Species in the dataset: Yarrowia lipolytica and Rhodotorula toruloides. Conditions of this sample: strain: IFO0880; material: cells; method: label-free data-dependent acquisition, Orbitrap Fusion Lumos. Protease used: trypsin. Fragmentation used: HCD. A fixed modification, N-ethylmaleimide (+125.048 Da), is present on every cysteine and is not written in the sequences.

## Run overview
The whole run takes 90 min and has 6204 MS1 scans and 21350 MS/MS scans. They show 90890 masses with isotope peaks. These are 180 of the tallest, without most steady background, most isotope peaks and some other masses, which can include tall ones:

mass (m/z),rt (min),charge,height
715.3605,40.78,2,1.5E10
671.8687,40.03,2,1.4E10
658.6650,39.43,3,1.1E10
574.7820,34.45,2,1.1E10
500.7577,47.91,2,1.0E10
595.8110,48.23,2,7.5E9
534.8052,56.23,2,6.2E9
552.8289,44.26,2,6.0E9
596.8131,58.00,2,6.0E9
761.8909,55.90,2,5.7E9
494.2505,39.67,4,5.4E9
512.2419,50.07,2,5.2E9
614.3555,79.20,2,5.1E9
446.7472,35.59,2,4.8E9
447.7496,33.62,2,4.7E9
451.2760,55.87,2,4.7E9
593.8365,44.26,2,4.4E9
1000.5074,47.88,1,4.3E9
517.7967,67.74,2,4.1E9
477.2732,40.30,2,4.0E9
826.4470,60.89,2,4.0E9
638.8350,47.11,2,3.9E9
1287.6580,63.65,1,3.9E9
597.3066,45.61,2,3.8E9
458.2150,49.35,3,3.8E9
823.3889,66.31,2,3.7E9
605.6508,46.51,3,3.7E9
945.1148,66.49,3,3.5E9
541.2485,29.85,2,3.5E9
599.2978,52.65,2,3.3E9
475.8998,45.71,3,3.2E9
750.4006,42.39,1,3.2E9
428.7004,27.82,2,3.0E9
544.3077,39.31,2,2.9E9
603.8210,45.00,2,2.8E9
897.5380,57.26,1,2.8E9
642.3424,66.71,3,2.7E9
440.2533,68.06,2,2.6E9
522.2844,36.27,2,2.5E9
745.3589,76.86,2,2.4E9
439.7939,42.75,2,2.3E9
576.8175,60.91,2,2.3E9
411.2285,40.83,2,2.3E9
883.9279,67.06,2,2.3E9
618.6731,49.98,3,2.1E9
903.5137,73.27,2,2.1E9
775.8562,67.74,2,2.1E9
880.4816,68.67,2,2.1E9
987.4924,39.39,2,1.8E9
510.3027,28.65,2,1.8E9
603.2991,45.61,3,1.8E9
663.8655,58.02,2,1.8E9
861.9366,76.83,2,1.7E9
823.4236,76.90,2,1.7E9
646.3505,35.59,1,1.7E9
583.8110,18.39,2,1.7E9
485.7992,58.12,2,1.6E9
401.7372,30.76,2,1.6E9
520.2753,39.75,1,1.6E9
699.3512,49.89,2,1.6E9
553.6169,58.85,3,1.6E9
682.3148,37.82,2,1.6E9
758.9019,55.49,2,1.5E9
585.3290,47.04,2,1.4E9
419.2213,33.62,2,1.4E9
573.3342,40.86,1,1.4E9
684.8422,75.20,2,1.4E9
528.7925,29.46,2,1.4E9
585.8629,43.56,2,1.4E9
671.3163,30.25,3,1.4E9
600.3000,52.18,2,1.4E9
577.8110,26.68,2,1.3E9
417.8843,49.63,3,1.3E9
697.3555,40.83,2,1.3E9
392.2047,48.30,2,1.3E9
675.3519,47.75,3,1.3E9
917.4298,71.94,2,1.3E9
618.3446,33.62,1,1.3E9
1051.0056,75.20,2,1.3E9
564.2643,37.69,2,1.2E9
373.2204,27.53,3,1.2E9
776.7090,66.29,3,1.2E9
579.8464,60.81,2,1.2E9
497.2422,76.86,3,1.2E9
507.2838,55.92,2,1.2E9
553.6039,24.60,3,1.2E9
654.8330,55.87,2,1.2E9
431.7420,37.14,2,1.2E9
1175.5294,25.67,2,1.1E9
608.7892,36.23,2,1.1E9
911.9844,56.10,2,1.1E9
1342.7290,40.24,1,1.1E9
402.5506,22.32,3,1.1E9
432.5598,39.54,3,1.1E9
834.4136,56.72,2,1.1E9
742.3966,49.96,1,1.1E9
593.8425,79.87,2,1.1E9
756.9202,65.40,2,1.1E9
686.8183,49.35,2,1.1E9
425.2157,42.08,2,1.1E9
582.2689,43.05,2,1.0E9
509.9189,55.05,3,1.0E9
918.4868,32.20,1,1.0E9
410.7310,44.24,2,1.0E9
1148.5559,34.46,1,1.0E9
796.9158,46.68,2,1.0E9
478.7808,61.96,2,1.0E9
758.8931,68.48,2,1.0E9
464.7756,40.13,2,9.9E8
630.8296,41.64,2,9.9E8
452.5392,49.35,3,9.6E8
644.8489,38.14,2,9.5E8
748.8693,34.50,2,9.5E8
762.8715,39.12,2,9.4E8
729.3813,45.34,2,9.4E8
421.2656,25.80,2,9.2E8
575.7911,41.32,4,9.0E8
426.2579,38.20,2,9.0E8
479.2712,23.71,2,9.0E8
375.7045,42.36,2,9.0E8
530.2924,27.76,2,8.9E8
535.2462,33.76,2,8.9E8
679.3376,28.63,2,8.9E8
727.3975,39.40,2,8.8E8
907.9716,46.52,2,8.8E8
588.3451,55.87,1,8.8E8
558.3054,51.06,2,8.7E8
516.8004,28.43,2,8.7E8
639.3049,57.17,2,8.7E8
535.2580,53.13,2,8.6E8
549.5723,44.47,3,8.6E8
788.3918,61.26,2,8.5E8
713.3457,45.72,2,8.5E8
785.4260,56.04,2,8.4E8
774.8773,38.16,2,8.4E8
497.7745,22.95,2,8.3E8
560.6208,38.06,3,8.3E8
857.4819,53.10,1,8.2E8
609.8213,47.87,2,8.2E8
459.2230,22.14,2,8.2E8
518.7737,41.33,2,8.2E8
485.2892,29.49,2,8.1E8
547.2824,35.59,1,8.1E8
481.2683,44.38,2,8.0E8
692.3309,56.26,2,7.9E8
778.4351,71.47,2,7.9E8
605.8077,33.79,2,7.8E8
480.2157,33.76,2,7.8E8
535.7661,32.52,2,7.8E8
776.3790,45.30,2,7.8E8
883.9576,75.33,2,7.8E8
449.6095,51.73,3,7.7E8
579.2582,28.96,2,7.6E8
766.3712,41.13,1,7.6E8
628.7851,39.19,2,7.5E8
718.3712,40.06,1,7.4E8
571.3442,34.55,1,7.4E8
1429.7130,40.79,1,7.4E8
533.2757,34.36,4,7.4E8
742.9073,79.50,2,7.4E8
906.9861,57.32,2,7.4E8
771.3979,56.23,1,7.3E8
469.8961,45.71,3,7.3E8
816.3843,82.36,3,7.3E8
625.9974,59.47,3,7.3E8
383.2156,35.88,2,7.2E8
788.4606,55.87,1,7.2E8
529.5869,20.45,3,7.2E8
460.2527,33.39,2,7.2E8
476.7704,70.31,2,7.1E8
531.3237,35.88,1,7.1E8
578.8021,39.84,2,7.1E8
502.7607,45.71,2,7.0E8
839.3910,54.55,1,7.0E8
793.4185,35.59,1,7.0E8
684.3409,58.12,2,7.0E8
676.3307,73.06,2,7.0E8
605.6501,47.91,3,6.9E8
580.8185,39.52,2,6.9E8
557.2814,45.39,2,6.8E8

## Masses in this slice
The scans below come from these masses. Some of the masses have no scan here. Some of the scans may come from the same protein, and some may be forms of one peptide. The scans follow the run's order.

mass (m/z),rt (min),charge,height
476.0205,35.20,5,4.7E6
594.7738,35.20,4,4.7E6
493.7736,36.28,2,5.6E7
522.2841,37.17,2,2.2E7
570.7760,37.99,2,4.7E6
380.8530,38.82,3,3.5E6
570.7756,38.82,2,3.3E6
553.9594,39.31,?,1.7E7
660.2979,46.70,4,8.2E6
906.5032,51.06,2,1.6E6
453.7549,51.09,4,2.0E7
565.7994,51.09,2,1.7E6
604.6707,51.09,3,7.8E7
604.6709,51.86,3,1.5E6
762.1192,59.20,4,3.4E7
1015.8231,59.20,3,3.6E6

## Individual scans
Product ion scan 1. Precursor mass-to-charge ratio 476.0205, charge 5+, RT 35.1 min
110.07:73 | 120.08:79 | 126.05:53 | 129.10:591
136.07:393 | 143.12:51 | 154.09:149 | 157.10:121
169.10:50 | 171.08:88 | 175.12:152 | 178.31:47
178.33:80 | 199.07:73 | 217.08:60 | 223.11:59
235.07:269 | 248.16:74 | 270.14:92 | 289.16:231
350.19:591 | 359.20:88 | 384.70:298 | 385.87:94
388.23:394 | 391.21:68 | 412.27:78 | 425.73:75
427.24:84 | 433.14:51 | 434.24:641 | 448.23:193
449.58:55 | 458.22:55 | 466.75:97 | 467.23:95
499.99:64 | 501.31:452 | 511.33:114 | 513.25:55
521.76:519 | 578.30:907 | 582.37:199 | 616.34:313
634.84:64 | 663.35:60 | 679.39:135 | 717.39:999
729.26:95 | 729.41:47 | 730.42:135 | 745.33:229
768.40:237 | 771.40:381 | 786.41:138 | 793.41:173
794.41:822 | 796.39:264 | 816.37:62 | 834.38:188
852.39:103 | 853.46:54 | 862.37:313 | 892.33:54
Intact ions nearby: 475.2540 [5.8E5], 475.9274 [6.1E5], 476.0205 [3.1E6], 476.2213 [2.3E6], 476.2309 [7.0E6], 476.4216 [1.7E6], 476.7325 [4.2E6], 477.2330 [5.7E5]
Peak identities: 110.07 immonium H, 120.08 immonium F, 136.07 immonium Y, 175.12 y1, 199.07 b2-H2O, 217.08 b2, 385.87 y9+++, 391.21 y6++, 448.23 y7++, 513.25 y8-NH3++, 521.76 y8++, 578.30 y9++, 634.84 y10++
Candidate: ESYDM(+15.99)HASNGILFNHESPRR
How sure: 90%

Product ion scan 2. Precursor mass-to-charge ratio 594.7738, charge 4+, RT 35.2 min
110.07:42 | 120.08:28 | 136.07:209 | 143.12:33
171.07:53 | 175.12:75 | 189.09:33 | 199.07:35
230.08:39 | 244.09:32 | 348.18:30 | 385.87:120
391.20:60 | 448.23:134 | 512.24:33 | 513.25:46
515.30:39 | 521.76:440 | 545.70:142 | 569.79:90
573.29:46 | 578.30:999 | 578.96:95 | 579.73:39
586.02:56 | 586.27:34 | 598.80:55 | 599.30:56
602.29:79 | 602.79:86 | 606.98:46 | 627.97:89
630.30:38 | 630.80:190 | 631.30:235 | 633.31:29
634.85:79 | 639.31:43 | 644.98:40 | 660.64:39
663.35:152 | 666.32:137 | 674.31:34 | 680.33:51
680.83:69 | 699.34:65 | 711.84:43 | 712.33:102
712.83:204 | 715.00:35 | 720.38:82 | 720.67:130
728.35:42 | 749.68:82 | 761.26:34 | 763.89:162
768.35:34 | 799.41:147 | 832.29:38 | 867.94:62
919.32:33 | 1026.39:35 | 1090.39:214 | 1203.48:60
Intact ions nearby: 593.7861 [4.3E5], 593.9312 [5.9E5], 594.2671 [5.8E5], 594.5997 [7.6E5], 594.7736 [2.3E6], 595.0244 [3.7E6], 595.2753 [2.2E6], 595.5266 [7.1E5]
Same neutral mass as scan 1, at another charge and at about the same time. Shared peaks include scan 1's y1, y6++, y7++, y8++, y9++, y9+++ and y10++.
Peak identities: 110.07 immonium H, 120.08 immonium F, 136.07 immonium Y, 175.12 y1, 189.09 a2, 199.07 b2-H2O, 348.18 y8+++, 385.87 y9+++, 391.20 y6++, 448.23 y7++, 513.25 y8-NH3++, 515.30 y4, 521.76 y8++, 545.70 b10-H2O++, 569.79 y9-NH3++, 578.30 y9++, 578.96 y15+++, 627.97 y16+++, 634.85 y10++, 663.35 y11++, 666.32 y17+++, 720.38 y12++, 720.67 y18+++, 749.68 y19+++, 761.26 b6-H2O, 763.89 y13++, 799.41 y14++, 832.29 b7-H2O, 867.94 y15++, 919.32 b8-H2O, 1090.39 b10-H2O, 1203.48 b11-H2O
Candidate: ESYDM(+15.99)HASNGILFNHESPRR
How sure: 99%

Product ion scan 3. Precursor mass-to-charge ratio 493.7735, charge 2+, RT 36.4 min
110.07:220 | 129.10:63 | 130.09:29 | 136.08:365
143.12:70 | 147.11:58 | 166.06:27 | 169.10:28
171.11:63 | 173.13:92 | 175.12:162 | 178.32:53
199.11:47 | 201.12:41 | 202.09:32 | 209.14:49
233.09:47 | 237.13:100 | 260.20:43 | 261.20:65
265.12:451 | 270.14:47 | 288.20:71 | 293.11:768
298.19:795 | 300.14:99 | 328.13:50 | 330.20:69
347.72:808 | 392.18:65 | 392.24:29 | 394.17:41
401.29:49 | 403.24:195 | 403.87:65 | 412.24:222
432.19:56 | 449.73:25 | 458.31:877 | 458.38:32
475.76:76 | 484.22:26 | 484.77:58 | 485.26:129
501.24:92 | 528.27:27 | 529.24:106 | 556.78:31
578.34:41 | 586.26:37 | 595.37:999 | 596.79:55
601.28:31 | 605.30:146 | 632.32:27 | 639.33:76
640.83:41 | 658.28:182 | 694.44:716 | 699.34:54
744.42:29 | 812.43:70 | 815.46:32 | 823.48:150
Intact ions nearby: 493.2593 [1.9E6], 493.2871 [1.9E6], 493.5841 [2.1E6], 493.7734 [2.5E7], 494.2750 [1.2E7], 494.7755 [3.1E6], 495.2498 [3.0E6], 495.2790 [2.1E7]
Peak identities: 110.07 immonium H, 136.08 immonium Y, 143.12 GI-CO internal, 171.11 GI internal, 175.12 y1, 209.14 VH-CO internal, 237.13 VH internal, 265.12 a2, 288.20 y2, 293.11 b2, 298.19 y5++, 347.72 y6++, 392.18 b3, 401.29 y3, 403.24 y7-H2O++, 412.24 y7++, 458.31 y4, 484.77 p-H2O++, 485.26 p-NH3++, 501.24 a4, 529.24 b4, 578.34 y5-NH3, 586.26 b5, 595.37 y5, 694.44 y6, 699.34 b6, 812.43 b7, 823.48 y7
Candidate: YEVHGIIR
How sure: 99%

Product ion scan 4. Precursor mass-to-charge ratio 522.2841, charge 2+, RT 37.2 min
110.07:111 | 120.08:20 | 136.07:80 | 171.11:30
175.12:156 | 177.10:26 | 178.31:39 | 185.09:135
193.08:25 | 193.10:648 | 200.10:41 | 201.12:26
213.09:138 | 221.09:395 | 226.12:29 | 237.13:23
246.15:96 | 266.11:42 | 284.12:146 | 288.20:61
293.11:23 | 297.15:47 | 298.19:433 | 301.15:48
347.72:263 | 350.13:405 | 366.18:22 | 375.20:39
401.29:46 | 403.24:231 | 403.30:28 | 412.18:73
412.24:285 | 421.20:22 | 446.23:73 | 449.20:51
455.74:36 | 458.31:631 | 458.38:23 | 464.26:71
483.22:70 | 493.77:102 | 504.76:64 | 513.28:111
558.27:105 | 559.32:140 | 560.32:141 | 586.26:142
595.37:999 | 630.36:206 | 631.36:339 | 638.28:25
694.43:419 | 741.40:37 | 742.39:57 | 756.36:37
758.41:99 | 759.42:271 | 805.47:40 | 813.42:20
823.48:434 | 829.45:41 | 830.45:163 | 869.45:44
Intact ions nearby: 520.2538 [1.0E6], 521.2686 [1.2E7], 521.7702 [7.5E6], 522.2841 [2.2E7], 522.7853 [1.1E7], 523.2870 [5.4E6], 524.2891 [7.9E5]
Relative to scan 3, this peptide measures about 57.02 Da heavier. The peaks in common include scan 3's y3, y4, y5, y5++, y6, y6++, y7 and y7++. Moved by the same mass: scan 3's b2 to 350.13 (b3 here), b3 to 449.20 (b4 here), b4 to 586.26 (b5 here), b6 to 756.36 (b7 here), b7 to 869.45 (b8 here).
Peak identities: 110.07 immonium H, 136.07 immonium Y, 171.11 GI internal, 175.12 y1, 193.10 a2, 221.09 b2, 237.13 VH internal, 288.20 y2, 293.11 YE internal, 298.19 y5++, 347.72 y6++, 350.13 b3, 366.18 EVH internal, 401.29 y3, 403.24 y7-H2O++, 412.24 y7++, 421.20 a4, 449.20 b4, 458.31 y4, 493.77 y8++, 513.28 p-H2O++, 558.27 a5, 586.26 b5, 595.37 y5, 694.43 y6, 756.36 b7, 805.47 y7-H2O, 823.48 y7, 869.45 b8
Candidate: GYEVHGIIR
How sure: 99%
Likely interfering peptide: DPAQALAEAR/2 at m/z 521.27, with 213.09 b2, 246.15 y2, 284.12 b3, 375.20 y3, 412.18 b4, 446.23 y4, 483.22 b5, 559.32 y5, 630.36 y6, 758.41 y7, 829.45 y8

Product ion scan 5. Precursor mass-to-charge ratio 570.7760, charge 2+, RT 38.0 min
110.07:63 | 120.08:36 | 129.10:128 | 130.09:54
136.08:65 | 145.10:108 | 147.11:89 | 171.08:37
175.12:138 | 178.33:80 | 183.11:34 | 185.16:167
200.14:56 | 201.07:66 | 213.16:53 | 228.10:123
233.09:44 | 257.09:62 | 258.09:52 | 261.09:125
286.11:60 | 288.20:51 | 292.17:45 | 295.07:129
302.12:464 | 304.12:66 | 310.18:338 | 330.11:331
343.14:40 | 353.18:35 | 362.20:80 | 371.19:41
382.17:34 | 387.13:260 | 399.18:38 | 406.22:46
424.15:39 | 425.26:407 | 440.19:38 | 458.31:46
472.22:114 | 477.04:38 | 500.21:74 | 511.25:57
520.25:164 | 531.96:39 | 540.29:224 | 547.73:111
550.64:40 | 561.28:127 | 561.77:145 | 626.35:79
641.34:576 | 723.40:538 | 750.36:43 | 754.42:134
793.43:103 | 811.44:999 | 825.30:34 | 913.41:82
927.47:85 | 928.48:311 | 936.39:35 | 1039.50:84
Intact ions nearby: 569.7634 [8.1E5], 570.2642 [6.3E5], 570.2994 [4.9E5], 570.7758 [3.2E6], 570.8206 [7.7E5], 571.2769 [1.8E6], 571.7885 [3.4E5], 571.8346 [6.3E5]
Peak identities: 110.07 immonium H, 175.12 y1, 288.20 y2, 302.12 a2, 330.11 b2, 387.13 b3, 406.22 y7++, 425.26 y3, 472.22 a4, 500.21 b4, 511.25 y8-H2O++, 520.25 y8++, 540.29 y4, 561.77 p-H2O++, 641.34 y5, 754.42 y6, 793.43 y7-H2O, 811.44 y7, 1039.50 y8
Candidate: TCGLTN(+0.98)HIR
How sure: 99%

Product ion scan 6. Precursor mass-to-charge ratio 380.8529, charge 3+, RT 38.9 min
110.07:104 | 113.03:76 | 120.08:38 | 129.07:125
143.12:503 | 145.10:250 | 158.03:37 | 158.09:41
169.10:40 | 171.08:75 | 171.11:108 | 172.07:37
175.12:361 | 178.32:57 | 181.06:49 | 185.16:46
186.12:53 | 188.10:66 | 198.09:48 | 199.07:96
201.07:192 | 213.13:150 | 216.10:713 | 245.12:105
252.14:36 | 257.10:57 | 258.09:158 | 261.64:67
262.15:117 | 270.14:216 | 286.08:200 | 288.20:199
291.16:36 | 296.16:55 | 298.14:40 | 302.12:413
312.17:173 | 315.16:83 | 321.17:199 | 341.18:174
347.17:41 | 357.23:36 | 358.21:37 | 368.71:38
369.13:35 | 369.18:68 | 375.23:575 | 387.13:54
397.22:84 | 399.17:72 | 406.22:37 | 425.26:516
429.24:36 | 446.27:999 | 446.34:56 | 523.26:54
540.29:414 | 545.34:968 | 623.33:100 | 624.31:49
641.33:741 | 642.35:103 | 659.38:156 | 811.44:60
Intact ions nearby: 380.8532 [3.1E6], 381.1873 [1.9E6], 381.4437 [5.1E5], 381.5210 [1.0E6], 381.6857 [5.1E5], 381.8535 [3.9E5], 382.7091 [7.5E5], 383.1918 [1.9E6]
Same neutral mass as scan 5, at another charge. The peaks in common include scan 5's b3, y1, y2, y3, y4, y5, y7 and y7++.
Peak identities: 110.07 immonium H, 158.09 y1-NH3, 175.12 y1, 213.13 y3++, 288.20 y2, 302.12 a2, 312.17 y5-H2O++, 321.17 y5++, 347.17 y8+++, 368.71 y6-H2O++, 369.13 b3-H2O, 387.13 b3, 397.22 y7-H2O++, 399.17 CGL internal, 406.22 y7++, 425.26 y3, 523.26 y4-NH3, 540.29 y4, 623.33 y5-H2O, 624.31 y5-NH3, 641.33 y5, 811.44 y7
Candidate: TCGLTN(+0.98)HIR
How sure: 99%

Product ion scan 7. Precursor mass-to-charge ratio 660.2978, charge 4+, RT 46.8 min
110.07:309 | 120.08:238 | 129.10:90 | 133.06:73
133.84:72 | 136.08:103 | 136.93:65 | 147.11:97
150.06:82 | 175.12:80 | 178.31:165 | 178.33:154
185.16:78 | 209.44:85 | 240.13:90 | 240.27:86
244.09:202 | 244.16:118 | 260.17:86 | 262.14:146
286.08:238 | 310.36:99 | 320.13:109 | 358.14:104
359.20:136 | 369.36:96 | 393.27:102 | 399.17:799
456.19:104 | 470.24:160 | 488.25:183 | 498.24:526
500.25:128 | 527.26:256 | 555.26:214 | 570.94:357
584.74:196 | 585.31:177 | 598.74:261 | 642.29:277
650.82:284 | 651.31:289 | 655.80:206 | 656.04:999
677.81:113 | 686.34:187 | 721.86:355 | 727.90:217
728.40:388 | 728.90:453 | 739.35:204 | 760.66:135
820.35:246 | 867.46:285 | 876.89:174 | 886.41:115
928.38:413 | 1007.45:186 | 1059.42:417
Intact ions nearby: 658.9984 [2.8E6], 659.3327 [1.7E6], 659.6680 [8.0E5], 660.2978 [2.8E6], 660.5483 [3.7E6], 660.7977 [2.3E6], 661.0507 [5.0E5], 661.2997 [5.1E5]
Peak identities: 110.07 immonium H, 120.08 immonium F, 136.08 immonium Y, 175.12 y1, 359.20 y3, 470.24 y4-H2O, 488.25 y4, 500.25 y8++, 527.26 y14+++, 570.94 y15+++, 585.31 y10++, 598.74 b9++, 655.80 p-H2O++++, 656.04 p-NH3++++, 686.34 y12++, 721.86 y13++, 739.35 y6, 760.66 b19+++, 820.35 b14++, 876.89 b15++, 886.41 y7, 928.38 b7, 1007.45 b17++, 1059.42 b8
Candidate: NYRESYDMHASN(+0.98)GILFNHESPR
How sure: 98%

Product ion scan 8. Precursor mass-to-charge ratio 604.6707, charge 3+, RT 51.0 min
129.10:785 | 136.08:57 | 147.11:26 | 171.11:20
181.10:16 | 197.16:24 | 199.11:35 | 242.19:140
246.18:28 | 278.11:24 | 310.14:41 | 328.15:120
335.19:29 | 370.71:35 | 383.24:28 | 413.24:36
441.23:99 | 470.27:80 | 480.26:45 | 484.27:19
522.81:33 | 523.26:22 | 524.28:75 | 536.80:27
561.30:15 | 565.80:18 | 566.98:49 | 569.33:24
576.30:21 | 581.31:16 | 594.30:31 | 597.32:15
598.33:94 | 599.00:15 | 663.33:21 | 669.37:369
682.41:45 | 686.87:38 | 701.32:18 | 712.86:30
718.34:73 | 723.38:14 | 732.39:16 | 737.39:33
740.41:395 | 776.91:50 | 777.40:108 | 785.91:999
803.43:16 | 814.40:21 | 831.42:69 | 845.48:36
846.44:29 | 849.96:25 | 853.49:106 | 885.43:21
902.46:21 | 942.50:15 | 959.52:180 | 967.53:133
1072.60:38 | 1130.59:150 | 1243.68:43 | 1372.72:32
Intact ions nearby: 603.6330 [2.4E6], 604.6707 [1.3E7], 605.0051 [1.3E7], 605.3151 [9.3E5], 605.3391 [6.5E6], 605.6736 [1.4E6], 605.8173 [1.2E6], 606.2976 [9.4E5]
Peak identities: 129.10 y1-H2O, 136.08 immonium Y, 147.11 y1, 171.11 PT-CO internal, 181.10 PT-H2O internal, 199.11 PT internal, 242.19 b2, 246.18 y2, 278.11 YN internal, 310.14 PTE-H2O internal, 328.15 PTE internal, 335.19 y6++, 370.71 y7++, 383.24 y3, 441.23 PTEI internal, 470.27 y4, 480.26 b8++, 484.27 y9++, 524.28 y14+++, 536.80 b9++, 565.80 y10++, 566.98 y15+++, 569.33 b5, 581.31 y5-NH3, 598.33 y5, 599.00 p-NH3+++, 669.37 y6, 682.41 b6, 686.87 y12++, 718.34 PTEIYN internal, 723.38 y7-NH3, 737.39 y13++, 740.41 y7, 776.91 y14-H2O++, 777.40 y14-NH3++, 785.91 y14++, 845.48 b7, 849.96 y15++, 853.49 y8, 942.50 b8-NH3, 959.52 b8, 967.53 y9, 1072.60 b9, 1130.59 y10, 1243.68 y11, 1372.72 y12
Candidate: IKPTEIYNLAAQSHVK
How sure: 99%

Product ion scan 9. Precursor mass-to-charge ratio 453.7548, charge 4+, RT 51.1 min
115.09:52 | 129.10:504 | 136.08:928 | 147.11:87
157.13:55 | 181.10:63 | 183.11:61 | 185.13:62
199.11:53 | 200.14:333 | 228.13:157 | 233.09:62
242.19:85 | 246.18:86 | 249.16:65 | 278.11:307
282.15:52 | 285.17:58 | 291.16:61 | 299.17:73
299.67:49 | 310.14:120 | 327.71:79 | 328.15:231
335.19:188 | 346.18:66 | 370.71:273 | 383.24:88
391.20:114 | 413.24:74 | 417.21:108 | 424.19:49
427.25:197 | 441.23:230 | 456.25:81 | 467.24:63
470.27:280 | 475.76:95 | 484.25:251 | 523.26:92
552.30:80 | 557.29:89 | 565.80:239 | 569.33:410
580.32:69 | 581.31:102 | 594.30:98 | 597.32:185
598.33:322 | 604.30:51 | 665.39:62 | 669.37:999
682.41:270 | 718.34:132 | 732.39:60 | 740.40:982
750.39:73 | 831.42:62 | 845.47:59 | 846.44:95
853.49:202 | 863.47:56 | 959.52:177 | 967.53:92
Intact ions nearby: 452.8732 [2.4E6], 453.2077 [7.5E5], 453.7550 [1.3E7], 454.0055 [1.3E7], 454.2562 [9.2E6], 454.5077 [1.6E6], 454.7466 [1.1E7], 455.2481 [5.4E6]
The same neutral mass as scan 8, at another charge and at about the same time. The peaks in common include scan 8's y5, y6, y6++, y7, y7++, y8, y9 and y10++.
Peak identities: 129.10 y1-H2O, 136.08 immonium Y, 147.11 y1, 157.13 LA-CO internal, 181.10 PT-H2O internal, 185.13 LA internal, 199.11 PT internal, 200.14 NL-CO internal, 228.13 NL internal, 242.19 b2, 246.18 y2, 278.11 YN internal, 285.17 b5++, 291.16 y5-NH3++, 299.17 NLA internal, 299.67 y5++, 310.14 PTE-H2O internal, 328.15 PTE internal, 335.19 y6++, 370.71 y7++, 383.24 y3, 391.20 IYN internal, 424.19 AQSH internal, 427.25 y8++, 441.23 PTEI internal, 456.25 KPTE internal, 470.27 y4, 475.76 y9-NH3++, 552.30 b5-NH3, 557.29 y10-NH3++, 565.80 y10++, 569.33 b5, 580.32 y5-H2O, 581.31 y5-NH3, 598.33 y5, 604.30 PTEIY internal, 665.39 b6-NH3, 669.37 y6, 682.41 b6, 718.34 PTEIYN internal, 740.40 y7, 845.47 b7, 853.49 y8, 959.52 b8, 967.53 y9
Candidate: IKPTEIYNLAAQSHVK
How sure: 99%

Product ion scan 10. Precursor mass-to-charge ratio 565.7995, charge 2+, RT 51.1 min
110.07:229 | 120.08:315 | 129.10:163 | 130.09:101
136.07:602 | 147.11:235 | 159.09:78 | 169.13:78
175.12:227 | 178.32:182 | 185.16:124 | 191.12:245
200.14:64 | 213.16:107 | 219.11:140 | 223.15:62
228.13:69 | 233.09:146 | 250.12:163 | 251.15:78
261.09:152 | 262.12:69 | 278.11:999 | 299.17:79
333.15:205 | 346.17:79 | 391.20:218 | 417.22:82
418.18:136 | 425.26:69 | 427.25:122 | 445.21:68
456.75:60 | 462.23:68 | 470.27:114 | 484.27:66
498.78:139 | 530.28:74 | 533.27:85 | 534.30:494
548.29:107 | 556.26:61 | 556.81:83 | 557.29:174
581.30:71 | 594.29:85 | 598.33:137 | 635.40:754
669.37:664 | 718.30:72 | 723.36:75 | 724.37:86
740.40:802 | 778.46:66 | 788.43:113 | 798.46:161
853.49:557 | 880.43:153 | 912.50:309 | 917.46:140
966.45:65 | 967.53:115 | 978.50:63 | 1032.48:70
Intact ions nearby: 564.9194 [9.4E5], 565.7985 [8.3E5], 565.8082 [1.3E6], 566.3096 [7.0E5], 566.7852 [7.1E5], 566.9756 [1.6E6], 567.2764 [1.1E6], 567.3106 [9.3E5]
Against scan 9, the neutral mass is about 681.41 Da lighter. The two peak together, so the shorter may have broken off the longer in the ion source. Recurring here: scan 9's y1, y4, y5, y6, y7, y8, y8++ and y9. Moved by the same mass: that scan's b8 to 278.11 (b2 here).
Peak identities: 110.07 immonium H, 129.10 y1-H2O, 130.09 y1-NH3, 136.07 immonium Y, 147.11 y1, 200.14 NL-CO internal, 228.13 NL internal, 250.12 a2, 261.09 b2-NH3, 278.11 b2, 299.17 NLA internal, 391.20 b3, 427.25 y8++, 445.21 b4-NH3, 462.23 b4, 470.27 y4, 484.27 y9++, 533.27 b5, 557.29 p-NH3++, 581.30 y5-NH3, 598.33 y5, 669.37 y6, 740.40 y7, 853.49 y8, 967.53 y9
Candidate: YNLAAQSHVK
How sure: 99%

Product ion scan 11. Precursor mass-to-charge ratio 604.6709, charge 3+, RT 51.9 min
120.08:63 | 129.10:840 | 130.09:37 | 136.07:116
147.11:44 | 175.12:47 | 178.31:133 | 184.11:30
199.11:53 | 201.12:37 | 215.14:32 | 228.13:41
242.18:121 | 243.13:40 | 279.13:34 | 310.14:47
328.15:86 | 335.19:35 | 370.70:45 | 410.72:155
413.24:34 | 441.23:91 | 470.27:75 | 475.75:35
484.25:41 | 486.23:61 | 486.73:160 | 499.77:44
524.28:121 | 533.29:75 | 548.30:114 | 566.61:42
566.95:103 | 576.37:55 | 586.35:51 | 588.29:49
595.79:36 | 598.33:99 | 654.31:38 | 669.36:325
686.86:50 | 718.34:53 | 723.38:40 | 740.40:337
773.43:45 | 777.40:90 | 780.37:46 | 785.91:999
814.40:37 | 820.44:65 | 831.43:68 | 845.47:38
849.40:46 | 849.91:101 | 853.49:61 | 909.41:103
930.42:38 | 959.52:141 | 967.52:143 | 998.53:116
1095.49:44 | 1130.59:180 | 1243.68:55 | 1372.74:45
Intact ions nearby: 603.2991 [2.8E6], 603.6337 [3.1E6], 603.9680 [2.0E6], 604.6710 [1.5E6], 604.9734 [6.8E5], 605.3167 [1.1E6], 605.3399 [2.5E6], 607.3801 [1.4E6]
The same precursor as scan 8. Shared peaks include that scan's y8, y9, y10, y11, y12, y12++, y14++ and y14+++.
Peak identities: 129.10 y1-H2O, 130.09 y1-NH3, 136.07 immonium Y, 147.11 y1, 199.11 PT internal, 215.14 EI-CO internal, 228.13 NL internal, 242.18 b2, 243.13 EI internal, 310.14 PTE-H2O internal, 328.15 PTE internal, 335.19 y6++, 370.70 y7++, 441.23 PTEI internal, 470.27 y4, 524.28 y14+++, 598.33 y5, 669.36 y6, 686.86 y12++, 718.34 PTEIYN internal, 723.38 y7-NH3, 740.40 y7, 777.40 y14-NH3++, 785.91 y14++, 845.47 b7, 853.49 y8, 959.52 b8, 967.52 y9, 1130.59 y10, 1243.68 y11, 1372.74 y12
Candidate: IKPTEIYNLAAQSHVK
How sure: 99%

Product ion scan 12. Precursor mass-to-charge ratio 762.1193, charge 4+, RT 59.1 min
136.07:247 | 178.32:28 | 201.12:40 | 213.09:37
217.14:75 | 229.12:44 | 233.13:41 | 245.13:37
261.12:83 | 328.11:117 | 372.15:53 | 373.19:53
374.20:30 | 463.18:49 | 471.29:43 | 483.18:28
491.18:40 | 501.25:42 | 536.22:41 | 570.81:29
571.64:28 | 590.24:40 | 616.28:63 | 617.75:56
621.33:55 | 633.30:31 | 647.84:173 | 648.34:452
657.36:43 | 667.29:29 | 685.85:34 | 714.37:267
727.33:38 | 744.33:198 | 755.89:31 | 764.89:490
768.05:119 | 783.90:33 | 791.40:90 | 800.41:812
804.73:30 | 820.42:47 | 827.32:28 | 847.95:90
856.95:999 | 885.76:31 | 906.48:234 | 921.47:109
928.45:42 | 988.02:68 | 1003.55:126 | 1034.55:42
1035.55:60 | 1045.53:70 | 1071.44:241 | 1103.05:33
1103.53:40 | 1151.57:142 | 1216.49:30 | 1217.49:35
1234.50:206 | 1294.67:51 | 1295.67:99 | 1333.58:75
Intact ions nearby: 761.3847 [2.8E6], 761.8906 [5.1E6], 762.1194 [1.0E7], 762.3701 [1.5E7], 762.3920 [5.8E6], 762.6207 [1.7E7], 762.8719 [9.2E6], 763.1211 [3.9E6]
Peak identities: 136.07 immonium Y, 201.12 VE-CO internal, 213.09 PD internal, 217.14 a2, 229.12 VE internal, 245.13 b2, 328.11 PDD internal, 372.15 QQD internal, 373.19 b3, 491.18 PDDY internal, 501.25 b4, 570.81 y9++, 571.64 y15+++, 590.24 PDDYV internal, 616.28 b5, 621.33 y10++, 685.85 y11++, 714.37 y12++, 744.33 b6, 755.89 y13-H2O++, 764.89 y13++, 768.05 y20+++, 791.40 y14-H2O++, 800.41 y14++, 847.95 y15-H2O++, 856.95 y15++, 906.48 y16++, 988.02 y17++, 1003.55 y8, 1045.53 y18++, 1071.44 b9, 1103.05 y19++, 1151.57 y20++, 1216.49 b10-H2O, 1217.49 b10-H2O isotope, 1234.50 b10, 1333.58 b11
Candidate: MLQQDQPDDYVLATGETHPVREFVEK
How sure: 99%

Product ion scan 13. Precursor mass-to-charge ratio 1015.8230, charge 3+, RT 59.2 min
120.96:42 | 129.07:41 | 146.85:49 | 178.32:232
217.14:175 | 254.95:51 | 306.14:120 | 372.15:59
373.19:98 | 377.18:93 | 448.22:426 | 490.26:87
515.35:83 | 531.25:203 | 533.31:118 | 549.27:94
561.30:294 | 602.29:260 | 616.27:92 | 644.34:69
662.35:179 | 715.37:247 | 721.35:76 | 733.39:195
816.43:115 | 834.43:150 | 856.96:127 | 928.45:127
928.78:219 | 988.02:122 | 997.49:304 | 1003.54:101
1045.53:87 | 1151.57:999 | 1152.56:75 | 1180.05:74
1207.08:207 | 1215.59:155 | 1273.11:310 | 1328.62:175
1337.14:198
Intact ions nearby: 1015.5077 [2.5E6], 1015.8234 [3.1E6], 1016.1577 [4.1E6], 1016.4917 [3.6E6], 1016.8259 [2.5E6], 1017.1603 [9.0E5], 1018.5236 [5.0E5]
The same neutral mass as scan 12, in a different charge state and at about the same time. Shared peaks include scan 12's b3, b5, y8, y17++, y18++ and y20++.
Peak identities: 217.14 a2, 373.19 b3, 616.27 b5, 988.02 y17++, 1003.54 y8, 1045.53 y18++, 1151.57 y20++, 1207.08 y21-NH3++, 1215.59 y21++, 1273.11 y22++, 1328.62 y23-NH3++, 1337.14 y23++
Candidate: MLQQDQPDDYVLATGETHPVREFVEK
How sure: 90%

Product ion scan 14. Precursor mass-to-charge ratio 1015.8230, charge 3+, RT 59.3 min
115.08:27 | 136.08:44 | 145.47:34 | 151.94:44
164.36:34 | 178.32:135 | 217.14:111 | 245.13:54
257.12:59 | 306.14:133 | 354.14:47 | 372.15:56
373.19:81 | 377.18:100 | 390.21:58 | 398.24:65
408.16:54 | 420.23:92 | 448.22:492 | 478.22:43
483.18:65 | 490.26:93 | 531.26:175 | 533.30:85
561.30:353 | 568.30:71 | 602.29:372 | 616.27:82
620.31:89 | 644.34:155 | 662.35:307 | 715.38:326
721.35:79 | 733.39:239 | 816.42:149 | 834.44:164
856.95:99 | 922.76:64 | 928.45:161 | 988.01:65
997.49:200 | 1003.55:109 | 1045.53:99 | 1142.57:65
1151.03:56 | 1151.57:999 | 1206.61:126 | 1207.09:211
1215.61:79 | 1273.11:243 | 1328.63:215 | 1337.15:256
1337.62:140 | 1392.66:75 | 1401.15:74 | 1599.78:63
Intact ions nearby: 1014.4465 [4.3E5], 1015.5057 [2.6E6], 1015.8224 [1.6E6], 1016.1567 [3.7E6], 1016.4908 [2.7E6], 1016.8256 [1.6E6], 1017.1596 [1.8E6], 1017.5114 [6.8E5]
Same precursor as scan 13 and at about the same time. The peaks in common include that scan's b5, y8, y17++, y18++, y20++, y21++, y22++ and y23++.
Peak identities: 136.08 immonium Y, 217.14 a2, 245.13 b2, 372.15 QQD internal, 373.19 b3, 616.27 b5, 856.95 y15++, 988.01 y17++, 1003.55 y8, 1045.53 y18++, 1142.57 y20-H2O++, 1151.57 y20++, 1206.61 y21-H2O++, 1207.09 y21-NH3++, 1215.61 y21++, 1273.11 y22++, 1328.63 y23-NH3++, 1337.15 y23++, 1392.66 y24-NH3++, 1401.15 y24++, 1599.78 y14
Candidate: MLQQDQPDDYVLATGETHPVREFVEK
How sure: 90%

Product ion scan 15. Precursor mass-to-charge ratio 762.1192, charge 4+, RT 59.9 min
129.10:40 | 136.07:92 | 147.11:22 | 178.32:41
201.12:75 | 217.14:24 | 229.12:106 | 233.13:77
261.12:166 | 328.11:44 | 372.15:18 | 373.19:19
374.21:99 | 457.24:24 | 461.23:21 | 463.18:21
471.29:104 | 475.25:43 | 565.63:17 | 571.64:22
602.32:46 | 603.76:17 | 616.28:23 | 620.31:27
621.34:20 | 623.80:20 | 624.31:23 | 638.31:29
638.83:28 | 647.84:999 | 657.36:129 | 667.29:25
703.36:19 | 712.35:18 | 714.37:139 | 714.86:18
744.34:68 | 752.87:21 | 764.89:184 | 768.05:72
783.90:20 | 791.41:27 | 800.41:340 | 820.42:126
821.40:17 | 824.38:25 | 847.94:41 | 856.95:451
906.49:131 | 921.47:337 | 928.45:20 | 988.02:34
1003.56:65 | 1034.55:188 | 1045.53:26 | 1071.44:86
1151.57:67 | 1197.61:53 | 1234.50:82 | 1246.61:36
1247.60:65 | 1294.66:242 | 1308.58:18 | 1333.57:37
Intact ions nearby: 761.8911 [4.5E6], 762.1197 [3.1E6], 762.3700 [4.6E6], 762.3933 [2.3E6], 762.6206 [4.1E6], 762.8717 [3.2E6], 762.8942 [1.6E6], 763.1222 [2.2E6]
Same precursor as scan 12. The peaks in common include that scan's y14++, y15++, y15+++, y16++, y17++, y18++, y20++ and y20+++.
Peak identities: 129.10 y1-H2O, 136.07 immonium Y, 147.11 y1, 217.14 a2, 328.11 PDD internal, 372.15 QQD internal, 373.19 b3, 571.64 y15+++, 621.34 y10++, 714.37 y12++, 744.34 b6, 764.89 y13++, 768.05 y20+++, 791.41 y14-H2O++, 800.41 y14++, 847.94 y15-H2O++, 856.95 y15++, 906.49 y16++, 988.02 y17++, 1003.56 y8, 1045.53 y18++, 1071.44 b9, 1151.57 y20++, 1234.50 b10, 1333.57 b11
Candidate: MLQQDQPDDYVLATGETHPVREFVEK
How sure: 99%

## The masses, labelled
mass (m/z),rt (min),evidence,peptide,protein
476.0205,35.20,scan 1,ESYDM(+15.99)HASNGILFNHESPRR,"GDP-mannose 4,6 dehydratase (A0A2S9ZYL1)"
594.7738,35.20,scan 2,ESYDM(+15.99)HASNGILFNHESPRR,"GDP-mannose 4,6 dehydratase (A0A2S9ZYL1)"
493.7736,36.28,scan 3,YEVHGIIR,"GDP-mannose 4,6 dehydratase (A0A2S9ZYL1)"
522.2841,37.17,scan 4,GYEVHGIIR,"GDP-mannose 4,6 dehydratase (A0A2S9ZYL1)"
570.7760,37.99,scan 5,TCGLTN(+0.98)HIR,"GDP-mannose 4,6 dehydratase (A0A2S9ZYL1)"
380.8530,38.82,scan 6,TCGLTN(+0.98)HIR,"GDP-mannose 4,6 dehydratase (A0A2S9ZYL1)"
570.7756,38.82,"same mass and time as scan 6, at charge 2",TCGLTN(+0.98)HIR,"GDP-mannose 4,6 dehydratase (A0A2S9ZYL1)"
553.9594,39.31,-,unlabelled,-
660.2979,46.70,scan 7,NYRESYDMHASN(+0.98)GILFNHESPR,"GDP-mannose 4,6 dehydratase (A0A2S9ZYL1)"
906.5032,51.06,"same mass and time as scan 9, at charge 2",IKPTEIYNLAAQSHVK,"GDP-mannose 4,6 dehydratase (A0A2S9ZYL1)"
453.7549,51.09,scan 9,IKPTEIYNLAAQSHVK,"GDP-mannose 4,6 dehydratase (A0A2S9ZYL1)"
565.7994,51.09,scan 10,YNLAAQSHVK,"GDP-mannose 4,6 dehydratase (A0A2S9ZYL1)"
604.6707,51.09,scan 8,IKPTEIYNLAAQSHVK,"GDP-mannose 4,6 dehydratase (A0A2S9ZYL1)"
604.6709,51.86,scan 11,IKPTEIYNLAAQSHVK,"GDP-mannose 4,6 dehydratase (A0A2S9ZYL1)"
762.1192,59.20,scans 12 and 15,MLQQDQPDDYVLATGETHPVREFVEK,"a variant or close relative of GDP-mannose 4,6 dehydratase (A0A2S9ZYL1)"
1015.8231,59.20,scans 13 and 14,MLQQDQPDDYVLATGETHPVREFVEK,"a variant or close relative of GDP-mannose 4,6 dehydratase (A0A2S9ZYL1)"

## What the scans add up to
- Scans 1, 2, 3, 4, 5, 6, 7, 8, 9, 10, 11, 12, 13, 14 and 15: 8 peptides of GDP-mannose 4,6 dehydratase (AAT19DRAFT_10989, A0A2S9ZYL1) or of its close relatives.